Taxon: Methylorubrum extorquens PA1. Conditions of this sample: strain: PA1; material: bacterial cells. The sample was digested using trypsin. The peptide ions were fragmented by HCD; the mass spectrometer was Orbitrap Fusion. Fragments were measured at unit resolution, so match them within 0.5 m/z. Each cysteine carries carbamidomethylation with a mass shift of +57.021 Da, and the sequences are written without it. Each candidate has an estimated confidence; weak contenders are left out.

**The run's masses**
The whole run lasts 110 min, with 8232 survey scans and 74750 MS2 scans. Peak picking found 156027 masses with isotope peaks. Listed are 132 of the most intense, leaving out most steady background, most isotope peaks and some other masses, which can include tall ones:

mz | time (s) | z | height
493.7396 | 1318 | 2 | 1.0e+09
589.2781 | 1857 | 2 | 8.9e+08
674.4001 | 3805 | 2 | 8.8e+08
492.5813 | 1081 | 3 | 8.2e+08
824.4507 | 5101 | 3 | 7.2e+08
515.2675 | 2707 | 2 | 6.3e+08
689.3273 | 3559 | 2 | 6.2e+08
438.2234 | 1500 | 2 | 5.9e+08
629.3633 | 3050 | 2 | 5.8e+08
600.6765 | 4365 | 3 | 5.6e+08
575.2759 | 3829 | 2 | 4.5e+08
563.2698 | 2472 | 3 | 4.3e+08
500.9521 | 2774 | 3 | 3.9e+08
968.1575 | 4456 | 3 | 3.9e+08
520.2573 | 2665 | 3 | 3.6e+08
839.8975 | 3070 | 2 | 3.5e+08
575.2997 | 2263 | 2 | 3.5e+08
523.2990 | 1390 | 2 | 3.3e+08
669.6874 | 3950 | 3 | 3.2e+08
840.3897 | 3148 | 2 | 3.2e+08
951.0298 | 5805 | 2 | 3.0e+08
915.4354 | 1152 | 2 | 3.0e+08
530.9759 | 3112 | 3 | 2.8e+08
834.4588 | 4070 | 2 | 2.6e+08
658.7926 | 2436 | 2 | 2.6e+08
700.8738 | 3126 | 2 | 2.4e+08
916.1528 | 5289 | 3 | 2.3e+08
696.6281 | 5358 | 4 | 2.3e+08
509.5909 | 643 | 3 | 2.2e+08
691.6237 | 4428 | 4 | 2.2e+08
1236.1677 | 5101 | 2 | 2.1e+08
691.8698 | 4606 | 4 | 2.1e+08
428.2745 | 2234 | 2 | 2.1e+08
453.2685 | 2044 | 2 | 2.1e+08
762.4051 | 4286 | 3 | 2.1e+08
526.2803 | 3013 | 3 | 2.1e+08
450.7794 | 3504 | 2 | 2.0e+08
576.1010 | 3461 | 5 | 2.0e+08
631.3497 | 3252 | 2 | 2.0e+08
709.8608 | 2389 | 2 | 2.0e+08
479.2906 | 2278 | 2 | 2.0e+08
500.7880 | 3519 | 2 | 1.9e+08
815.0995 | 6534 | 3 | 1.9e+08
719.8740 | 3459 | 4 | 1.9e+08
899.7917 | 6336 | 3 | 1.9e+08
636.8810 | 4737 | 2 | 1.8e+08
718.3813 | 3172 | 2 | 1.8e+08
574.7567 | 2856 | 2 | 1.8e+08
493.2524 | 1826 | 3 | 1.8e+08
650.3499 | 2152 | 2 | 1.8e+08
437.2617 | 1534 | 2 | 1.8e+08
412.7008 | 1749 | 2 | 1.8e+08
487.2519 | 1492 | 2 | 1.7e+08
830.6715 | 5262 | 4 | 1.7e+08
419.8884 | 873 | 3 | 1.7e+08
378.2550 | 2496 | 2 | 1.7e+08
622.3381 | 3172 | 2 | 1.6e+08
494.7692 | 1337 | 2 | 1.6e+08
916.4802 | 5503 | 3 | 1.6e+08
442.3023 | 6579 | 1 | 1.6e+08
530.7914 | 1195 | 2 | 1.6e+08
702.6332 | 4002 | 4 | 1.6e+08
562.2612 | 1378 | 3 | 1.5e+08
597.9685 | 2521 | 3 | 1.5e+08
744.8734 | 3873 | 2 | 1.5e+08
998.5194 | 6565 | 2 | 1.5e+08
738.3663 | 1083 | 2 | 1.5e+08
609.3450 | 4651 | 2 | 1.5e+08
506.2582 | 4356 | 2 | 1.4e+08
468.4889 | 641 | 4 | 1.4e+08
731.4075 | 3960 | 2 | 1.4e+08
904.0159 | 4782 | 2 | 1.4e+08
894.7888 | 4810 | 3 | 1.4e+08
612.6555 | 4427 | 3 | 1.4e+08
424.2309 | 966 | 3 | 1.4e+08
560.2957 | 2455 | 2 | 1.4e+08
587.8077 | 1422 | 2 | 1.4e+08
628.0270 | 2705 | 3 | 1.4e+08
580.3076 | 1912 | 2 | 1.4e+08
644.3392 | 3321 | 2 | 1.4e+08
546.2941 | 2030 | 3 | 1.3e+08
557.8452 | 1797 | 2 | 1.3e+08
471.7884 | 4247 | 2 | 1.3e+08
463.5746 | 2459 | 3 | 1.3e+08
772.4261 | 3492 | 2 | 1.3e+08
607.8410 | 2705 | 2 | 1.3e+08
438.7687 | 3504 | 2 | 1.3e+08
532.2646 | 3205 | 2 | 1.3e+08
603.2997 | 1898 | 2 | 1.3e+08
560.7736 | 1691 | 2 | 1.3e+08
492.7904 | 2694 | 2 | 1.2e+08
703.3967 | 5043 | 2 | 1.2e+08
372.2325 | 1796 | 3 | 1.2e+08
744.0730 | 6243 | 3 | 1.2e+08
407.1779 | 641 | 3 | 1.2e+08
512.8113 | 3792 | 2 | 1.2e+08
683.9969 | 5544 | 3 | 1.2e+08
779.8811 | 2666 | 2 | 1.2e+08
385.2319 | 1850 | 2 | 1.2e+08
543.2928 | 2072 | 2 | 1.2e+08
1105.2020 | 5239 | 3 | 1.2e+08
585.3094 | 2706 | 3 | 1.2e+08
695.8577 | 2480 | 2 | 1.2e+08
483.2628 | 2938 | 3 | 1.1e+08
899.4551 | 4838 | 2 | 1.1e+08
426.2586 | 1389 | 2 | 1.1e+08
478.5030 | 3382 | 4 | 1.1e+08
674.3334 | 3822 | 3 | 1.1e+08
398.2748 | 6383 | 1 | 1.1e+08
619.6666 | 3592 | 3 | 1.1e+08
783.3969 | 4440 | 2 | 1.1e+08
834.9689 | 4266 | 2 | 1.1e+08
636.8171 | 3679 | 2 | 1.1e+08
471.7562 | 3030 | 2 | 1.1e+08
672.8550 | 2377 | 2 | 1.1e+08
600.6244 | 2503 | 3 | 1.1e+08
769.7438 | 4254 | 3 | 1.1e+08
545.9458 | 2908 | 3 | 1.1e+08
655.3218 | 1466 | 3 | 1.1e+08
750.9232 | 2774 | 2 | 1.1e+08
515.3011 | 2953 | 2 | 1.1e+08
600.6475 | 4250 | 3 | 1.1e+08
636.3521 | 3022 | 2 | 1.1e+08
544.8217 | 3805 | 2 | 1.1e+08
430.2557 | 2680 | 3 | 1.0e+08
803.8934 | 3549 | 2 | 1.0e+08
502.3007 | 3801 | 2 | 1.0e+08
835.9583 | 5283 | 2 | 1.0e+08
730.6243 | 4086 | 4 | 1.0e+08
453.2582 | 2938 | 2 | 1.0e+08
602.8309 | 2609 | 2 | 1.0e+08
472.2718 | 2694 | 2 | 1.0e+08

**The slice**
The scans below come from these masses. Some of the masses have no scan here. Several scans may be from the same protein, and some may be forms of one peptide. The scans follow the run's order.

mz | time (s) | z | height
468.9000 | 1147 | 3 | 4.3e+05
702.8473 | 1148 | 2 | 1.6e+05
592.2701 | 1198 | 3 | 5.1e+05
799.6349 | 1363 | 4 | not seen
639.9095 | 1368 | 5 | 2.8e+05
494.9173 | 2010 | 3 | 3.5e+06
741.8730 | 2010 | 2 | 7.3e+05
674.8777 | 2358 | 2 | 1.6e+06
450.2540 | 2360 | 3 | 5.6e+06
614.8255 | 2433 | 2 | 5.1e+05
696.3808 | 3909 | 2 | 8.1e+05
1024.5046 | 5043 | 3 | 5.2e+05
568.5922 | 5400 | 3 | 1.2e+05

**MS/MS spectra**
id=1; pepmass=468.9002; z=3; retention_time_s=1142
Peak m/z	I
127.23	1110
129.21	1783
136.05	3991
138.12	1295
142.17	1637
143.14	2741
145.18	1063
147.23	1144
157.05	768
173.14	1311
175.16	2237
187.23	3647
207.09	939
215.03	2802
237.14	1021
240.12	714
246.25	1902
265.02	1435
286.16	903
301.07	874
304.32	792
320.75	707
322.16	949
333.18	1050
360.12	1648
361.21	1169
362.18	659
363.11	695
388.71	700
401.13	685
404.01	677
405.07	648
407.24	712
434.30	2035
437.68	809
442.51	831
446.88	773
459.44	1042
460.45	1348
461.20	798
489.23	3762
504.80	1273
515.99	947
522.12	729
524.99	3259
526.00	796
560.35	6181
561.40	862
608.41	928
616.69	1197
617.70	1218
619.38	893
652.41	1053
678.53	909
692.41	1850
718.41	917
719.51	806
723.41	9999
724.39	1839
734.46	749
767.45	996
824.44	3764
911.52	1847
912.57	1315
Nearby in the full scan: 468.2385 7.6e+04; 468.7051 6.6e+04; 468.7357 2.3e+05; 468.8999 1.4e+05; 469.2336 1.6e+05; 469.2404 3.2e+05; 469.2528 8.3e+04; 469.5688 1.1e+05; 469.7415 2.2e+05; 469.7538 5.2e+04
Peak identities:
136.05: imm. Y
145.18: a2
173.14: b2
175.16: y1
246.25: y2
333.18: y3
434.30: y4
524.99: y9^2+
619.38: y6
911.52: y8
912.57: y8 M+1
Interpretation: ATAIHYENATSAR [0.98]
Source protein: Glycosyltransferase (KEC54_04145, A0AAX3WGX0, Methylorubrum extorquens)

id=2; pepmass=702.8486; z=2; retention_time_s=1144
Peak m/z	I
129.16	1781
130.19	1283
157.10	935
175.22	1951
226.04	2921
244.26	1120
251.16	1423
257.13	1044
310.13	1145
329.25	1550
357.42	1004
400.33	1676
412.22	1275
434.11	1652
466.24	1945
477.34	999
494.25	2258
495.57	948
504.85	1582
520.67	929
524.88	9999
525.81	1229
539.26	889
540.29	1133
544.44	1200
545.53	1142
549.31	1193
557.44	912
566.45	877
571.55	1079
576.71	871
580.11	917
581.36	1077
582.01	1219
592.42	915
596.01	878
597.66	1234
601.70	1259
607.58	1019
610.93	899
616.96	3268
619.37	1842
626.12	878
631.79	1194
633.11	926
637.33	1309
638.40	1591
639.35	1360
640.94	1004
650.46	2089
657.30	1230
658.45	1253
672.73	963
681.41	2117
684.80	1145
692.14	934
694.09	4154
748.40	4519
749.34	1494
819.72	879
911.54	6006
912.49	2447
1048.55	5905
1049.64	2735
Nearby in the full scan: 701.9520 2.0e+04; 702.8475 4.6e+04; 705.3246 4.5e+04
The same neutral mass as scan 1, in a different charge state and at about the same time. Shared peaks include scan 1's y1, y4, y6, y8 and y9^2+.
Peak identities:
157.10: y1-H2O
175.22: y1
226.04: b3-H2O
244.26: b3
329.25: a4 or b6^2+
357.42: b4
434.11: y4
466.24: a5
494.25: b5
524.88: y9^2+
581.36: y10^2+
616.96: y11^2+
619.37: y6
657.30: b6
694.09: p-H2O^2+
748.40: y7
749.34: y7 M+1
911.54: y8
912.49: y8 M+1
1048.55: y9
1049.64: y9 M+1
Interpretation: ATAIHYENATSAR [0.99]
Source protein: Glycosyltransferase (KEC54_04145, A0AAX3WGX0, Methylorubrum extorquens)

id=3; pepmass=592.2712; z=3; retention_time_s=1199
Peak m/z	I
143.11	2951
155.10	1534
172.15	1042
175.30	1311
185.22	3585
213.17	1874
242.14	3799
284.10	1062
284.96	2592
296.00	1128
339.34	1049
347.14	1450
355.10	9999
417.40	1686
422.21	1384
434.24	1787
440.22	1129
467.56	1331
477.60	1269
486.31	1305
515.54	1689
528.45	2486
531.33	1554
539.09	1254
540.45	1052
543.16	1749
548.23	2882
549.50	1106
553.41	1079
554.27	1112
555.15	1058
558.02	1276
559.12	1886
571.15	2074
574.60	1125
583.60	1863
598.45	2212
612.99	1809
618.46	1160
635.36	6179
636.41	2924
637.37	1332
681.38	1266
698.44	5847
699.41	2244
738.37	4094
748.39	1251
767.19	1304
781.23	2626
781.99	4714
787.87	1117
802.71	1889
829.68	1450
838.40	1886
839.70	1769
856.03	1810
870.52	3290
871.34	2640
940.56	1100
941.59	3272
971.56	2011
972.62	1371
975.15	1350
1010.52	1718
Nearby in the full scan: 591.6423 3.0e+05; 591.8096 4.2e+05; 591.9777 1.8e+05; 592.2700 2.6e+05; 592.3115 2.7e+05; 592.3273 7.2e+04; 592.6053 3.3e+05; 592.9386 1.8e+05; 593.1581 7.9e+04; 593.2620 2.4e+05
Peak identities:
155.10: b2-NH3
172.15: b2
284.10: b3-NH3
434.24: y4
548.23: y5
554.27: y10^2+ or b5-NH3
571.15: b5
635.36: y6
636.41: y6 M+1
748.39: y7
802.71: y14^2+
Interpretation: GNENRPDEDLSNTGTR [0.99]
Source protein: Uncharacterized protein (KEC54_04870, A0AAX3WJ94, Methylorubrum extorquens)

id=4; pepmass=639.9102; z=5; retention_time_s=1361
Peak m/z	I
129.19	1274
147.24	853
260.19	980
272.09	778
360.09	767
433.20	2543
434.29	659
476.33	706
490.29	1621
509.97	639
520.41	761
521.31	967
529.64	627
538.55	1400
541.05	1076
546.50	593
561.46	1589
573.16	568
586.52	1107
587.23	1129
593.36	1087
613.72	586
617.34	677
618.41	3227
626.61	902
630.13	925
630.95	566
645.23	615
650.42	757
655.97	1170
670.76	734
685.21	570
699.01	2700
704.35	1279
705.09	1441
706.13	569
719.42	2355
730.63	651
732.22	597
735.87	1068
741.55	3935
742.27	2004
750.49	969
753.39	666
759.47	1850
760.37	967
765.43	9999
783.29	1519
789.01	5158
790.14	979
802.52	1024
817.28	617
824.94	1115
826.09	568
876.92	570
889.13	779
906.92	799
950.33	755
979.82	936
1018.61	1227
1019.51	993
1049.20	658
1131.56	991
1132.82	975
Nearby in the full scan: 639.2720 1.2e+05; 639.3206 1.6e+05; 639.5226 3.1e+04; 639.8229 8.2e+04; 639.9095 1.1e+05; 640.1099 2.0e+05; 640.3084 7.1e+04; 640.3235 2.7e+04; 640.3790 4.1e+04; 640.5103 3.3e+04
Peak identities:
433.20: y5
434.29: y5 M+1
561.46: y6
587.23: b12^2+ or b19-H2O^3+
593.36: b19^3+
618.41: y7
655.97: b21^3+
699.01: b22^3+
719.42: y8
741.55: b23^3+
765.43: b24^3+
789.01: b25^3+
824.94: b18^2+
889.13: b19^2+
1018.61: b11-NH3
1019.51: b11-NH3 M+1
Interpretation: KPDEAVGSPGPHPAGGGHQTSEQAAITGQGSGGR [0.90]
Source protein: Uncharacterized protein (KEC54_04870, A0AAX3WJ94, Methylorubrum extorquens)

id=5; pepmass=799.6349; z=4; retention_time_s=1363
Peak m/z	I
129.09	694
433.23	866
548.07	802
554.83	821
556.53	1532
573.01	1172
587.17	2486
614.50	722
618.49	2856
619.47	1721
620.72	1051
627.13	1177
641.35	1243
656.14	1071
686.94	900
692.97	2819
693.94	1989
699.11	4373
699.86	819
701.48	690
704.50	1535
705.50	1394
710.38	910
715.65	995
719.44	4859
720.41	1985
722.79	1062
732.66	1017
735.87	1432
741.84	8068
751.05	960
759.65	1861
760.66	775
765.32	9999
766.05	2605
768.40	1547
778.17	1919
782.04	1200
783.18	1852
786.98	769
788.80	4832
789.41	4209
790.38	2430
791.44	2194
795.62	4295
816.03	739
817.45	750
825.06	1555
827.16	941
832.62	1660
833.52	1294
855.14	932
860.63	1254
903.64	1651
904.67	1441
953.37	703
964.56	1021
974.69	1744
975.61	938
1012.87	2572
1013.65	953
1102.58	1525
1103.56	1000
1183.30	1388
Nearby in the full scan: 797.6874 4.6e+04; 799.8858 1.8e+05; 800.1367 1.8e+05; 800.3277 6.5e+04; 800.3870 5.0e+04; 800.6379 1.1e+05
The same neutral mass as scan 4, at another charge and at about the same time. Recurring here: that scan's b21^3+, b22^3+, b23^3+, b24^3+, b25^3+, y5, y7 and y8.
Peak identities:
433.23: y5
618.49: y7
656.14: b21^3+
699.11: b22^3+
701.48: y8-H2O
719.44: y8
720.41: y8 M+1
741.84: b23^3+
765.32: b24^3+
788.80: b25^3+
795.62: p-H2O^4+
816.03: b18-H2O^2+
825.06: b18^2+
832.62: y9
903.64: y10
974.69: y11
975.61: y11 M+1
1012.87: y22^2+
1102.58: y12 or b23-H2O^2+
Interpretation: KPDEAVGSPGPHPAGGGHQTSEQAAITGQGSGGR [0.90]
Source protein: Uncharacterized protein (KEC54_04870, A0AAX3WJ94, Methylorubrum extorquens)

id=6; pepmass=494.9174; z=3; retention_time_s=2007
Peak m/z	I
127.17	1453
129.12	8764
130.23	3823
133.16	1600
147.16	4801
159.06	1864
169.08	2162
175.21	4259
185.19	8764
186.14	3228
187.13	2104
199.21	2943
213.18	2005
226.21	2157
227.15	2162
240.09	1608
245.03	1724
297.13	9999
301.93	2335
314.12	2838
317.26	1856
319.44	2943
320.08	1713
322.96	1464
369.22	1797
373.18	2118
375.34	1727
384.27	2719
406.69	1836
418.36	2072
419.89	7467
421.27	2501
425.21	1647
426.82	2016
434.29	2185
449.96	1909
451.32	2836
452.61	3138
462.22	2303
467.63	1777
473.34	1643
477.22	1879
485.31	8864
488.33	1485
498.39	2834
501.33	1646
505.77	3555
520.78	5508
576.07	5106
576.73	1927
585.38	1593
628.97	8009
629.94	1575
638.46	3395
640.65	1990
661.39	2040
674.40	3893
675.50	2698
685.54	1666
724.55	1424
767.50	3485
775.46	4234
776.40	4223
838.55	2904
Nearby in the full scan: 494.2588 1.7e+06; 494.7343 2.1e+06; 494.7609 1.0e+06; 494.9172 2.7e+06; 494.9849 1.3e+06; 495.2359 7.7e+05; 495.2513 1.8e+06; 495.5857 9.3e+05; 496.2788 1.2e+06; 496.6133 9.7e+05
Peak identities:
129.12: y1-H2O
147.16: y1
159.06: a2 or y3^2+
169.08: b2-H2O
297.13: b3-H2O
317.26: y3
384.27: y7^2+
419.89: y8^2+
425.21: b4-H2O
485.31: y9^2+
501.33: y5
520.78: y10^2+
638.46: y6
767.50: y7
838.55: y8
Interpretation: EGQQAMAEHLAAVK [0.99]
Source protein: Uncharacterized protein (BK022_20080, A0A1S1P2M0, Methylorubrum extorquens)

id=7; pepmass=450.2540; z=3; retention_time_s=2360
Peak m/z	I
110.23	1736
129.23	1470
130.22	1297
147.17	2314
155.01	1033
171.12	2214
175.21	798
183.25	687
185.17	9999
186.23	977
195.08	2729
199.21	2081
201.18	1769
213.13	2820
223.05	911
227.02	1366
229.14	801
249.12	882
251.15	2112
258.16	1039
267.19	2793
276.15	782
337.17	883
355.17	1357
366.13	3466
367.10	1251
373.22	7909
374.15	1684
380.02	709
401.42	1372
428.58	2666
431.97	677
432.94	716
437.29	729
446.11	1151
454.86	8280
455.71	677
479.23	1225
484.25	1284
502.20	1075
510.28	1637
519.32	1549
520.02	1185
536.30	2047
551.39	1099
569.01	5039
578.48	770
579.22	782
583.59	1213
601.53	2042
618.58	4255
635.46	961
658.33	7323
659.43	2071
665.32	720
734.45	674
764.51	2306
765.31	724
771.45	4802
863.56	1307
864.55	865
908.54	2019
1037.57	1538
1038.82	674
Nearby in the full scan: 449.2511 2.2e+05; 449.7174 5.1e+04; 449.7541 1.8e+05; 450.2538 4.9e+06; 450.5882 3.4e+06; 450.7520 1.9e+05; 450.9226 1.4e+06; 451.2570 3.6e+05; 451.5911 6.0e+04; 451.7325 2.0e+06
Peak identities:
110.23: imm. H
147.17: y1
185.17: a2
195.08: b2-H2O
213.13: b2
258.16: y2-H2O
276.15: y2
355.17: y3-H2O
373.22: y3
374.15: y3 M+1
454.86: y8^2+
484.25: y4-H2O
502.20: y4
510.28: y9-H2O^2+
519.32: y9^2+
569.01: y10^2+
578.48: b5
618.58: y11^2+
658.33: y6
659.43: y6 M+1
771.45: y7
908.54: y8
1037.57: y9
Interpretation: IVVEHLGVEPEK [0.99]
Source protein: Acyl carrier protein (acpP, A9W067, Methylorubrum extorquens)

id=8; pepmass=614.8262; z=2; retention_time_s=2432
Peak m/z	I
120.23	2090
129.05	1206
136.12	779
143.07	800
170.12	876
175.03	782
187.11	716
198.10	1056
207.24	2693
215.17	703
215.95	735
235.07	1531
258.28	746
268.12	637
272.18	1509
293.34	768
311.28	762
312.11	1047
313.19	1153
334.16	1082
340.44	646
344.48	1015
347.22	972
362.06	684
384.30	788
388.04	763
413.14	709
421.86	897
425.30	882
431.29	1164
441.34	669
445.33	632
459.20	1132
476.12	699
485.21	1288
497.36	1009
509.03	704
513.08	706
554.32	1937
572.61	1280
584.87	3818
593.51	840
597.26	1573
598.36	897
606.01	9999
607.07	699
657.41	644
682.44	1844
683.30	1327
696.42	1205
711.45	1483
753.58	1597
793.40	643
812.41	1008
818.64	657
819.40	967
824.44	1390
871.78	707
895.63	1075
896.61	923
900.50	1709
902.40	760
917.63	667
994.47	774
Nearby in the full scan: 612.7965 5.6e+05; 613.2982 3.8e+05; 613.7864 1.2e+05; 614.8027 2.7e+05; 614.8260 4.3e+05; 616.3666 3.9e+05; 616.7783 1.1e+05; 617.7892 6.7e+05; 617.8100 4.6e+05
Peak identities:
120.23: imm. F
175.03: y1
198.10: b2-H2O
272.18: y2
311.28: b3-H2O
312.11: b3-NH3
459.20: b4-NH3
476.12: b4
497.36: y4
554.32: y5
606.01: p-H2O^2+
657.41: b6-H2O
682.44: y6
812.41: b8-NH3
900.50: y8
Interpretation: QSLFAQGPQPR [0.99]
Source protein: Glycosyltransferase (KEC54_04145, A0AAX3WGX0, Methylorubrum extorquens)

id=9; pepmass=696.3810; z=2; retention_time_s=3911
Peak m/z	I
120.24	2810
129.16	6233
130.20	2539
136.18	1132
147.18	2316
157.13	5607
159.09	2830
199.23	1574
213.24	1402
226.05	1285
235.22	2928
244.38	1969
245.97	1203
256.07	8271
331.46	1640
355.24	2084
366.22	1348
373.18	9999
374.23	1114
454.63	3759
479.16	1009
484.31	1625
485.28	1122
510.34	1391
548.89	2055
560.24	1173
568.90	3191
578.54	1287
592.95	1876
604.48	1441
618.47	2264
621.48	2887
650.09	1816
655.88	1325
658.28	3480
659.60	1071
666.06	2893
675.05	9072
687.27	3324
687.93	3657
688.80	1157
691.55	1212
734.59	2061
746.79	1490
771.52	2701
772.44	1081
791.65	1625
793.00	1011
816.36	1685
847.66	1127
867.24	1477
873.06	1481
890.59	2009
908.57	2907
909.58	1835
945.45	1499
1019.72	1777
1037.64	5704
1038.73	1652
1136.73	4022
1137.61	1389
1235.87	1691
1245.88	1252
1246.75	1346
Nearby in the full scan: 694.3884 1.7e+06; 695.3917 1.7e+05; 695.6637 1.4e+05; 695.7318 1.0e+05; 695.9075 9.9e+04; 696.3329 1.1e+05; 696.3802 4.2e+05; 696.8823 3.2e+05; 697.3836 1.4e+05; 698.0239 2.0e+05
Relative to scan 7, the neutral mass is about 43.01 Da heavier. Recurring here: scan 7's y3, y6, y7, y8, y8^2+, y9, y10^2+ and y11^2+. Moved by the same mass: scan 7's b2 to 256.07, b5 to 621.48.
Peak identities:
129.16: a1
147.18: y1
157.13: b1
256.07: b2
355.24: b3
373.18: y3
374.23: y3 M+1
454.63: y8^2+
484.31: b4
568.90: y10^2+
618.47: y11^2+
621.48: b5
658.28: y6
687.27: p-H2O^2+
734.59: b6
771.52: y7
772.44: y7 M+1
791.65: b7
890.59: b8
908.57: y8
909.58: y8 M+1
1019.72: b9
1037.64: y9
1038.73: y9 M+1
1136.73: y10
1137.61: y10 M+1
1235.87: y11
1245.88: b11
Interpretation: [Carbamyl]-IVVEHLGVEPEK [0.85]; or something unlisted [0.15]
Source protein: Acyl carrier protein (acpP, A9W067, Methylorubrum extorquens)

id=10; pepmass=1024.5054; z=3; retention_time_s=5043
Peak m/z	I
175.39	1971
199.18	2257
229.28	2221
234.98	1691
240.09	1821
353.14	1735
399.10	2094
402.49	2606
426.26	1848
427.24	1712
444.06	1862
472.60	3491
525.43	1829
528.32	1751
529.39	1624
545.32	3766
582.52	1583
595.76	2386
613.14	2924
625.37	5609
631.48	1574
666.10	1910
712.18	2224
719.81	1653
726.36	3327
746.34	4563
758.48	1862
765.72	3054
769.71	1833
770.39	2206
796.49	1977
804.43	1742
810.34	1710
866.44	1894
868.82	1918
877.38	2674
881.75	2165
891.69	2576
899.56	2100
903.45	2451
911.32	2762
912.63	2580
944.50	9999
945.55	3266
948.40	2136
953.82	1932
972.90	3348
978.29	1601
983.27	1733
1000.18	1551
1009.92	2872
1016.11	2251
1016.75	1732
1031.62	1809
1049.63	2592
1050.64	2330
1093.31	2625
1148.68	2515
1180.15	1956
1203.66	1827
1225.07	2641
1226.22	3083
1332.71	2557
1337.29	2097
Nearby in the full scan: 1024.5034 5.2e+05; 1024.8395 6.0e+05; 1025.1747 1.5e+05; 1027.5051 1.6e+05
Peak identities:
472.60: y10^2+
625.37: y13^2+
712.18: b13^2+
804.43: b15^2+
810.34: b7
944.50: y10
945.55: y10 M+1
948.40: b9-H2O
1049.63: b10-H2O
1093.31: b21^2+
1148.68: y12
Interpretation: ALYPHLDGVTLIENATNTGFGPACNAGAAR [0.90]
Source protein: Glycosyltransferase (KEC54_04145, A0AAX3WGX0, Methylorubrum extorquens)

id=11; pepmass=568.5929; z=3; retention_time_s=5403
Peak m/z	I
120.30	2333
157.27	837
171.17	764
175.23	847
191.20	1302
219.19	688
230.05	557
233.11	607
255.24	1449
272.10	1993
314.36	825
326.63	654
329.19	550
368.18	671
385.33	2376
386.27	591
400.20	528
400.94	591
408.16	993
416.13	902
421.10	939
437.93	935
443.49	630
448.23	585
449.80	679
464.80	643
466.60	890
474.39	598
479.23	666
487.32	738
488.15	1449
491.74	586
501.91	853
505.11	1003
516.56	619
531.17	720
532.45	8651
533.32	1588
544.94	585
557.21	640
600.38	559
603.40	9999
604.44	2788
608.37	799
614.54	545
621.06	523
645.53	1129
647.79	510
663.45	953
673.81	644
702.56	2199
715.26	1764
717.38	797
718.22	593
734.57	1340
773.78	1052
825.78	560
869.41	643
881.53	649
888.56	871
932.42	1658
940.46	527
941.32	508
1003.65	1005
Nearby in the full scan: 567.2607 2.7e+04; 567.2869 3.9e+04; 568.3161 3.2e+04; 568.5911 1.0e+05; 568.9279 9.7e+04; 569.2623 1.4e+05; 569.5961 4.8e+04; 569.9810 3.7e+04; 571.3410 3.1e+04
Peak identities: nothing assigned
Interpretation: none found

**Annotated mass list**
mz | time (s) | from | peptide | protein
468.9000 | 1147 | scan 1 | ATAIHYENATSAR | Glycosyltransferase (A0AAX3WGX0)
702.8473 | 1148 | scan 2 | ATAIHYENATSAR | Glycosyltransferase (A0AAX3WGX0)
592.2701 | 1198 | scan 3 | GNENRPDEDLSNTGTR | Uncharacterized protein (A0AAX3WJ94)
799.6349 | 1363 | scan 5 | KPDEAVGSPGPHPAGGGHQTSEQAAITGQGSGGR | Uncharacterized protein (A0AAX3WJ94)
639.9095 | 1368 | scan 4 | KPDEAVGSPGPHPAGGGHQTSEQAAITGQGSGGR | Uncharacterized protein (A0AAX3WJ94)
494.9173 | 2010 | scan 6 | EGQQAMAEHLAAVK | Uncharacterized protein (A0A1S1P2M0)
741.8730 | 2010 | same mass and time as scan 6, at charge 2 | EGQQAMAEHLAAVK | Uncharacterized protein (A0A1S1P2M0)
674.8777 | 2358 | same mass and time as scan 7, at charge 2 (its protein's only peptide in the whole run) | IVVEHLGVEPEK | acpP (rests on one peptide)
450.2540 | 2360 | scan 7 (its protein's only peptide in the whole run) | IVVEHLGVEPEK | acpP (rests on one peptide)
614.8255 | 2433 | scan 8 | QSLFAQGPQPR | Glycosyltransferase (A0AAX3WGX0)
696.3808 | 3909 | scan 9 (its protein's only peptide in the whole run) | [Carbamyl]-IVVEHLGVEPEK | acpP (rests on one peptide)
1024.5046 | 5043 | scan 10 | ALYPHLDGVTLIENATNTGFGPACNAGAAR | Glycosyltransferase (A0AAX3WGX0)
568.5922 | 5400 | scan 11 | not assigned | -

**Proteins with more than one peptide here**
- Scans 1, 2, 8 and 10: 3 peptides of Glycosyltransferase (KEC54_04145, A0AAX3WGX0, Methylorubrum extorquens). These scans cover residues 96-125, 259-271 and 292-302 of its 691 residues.
- Scans 3, 4 and 5: 2 peptides of Uncharacterized protein (KEC54_04870, A0AAX3WJ94, Methylorubrum extorquens). These scans cover residues 2-51 of its 108 residues.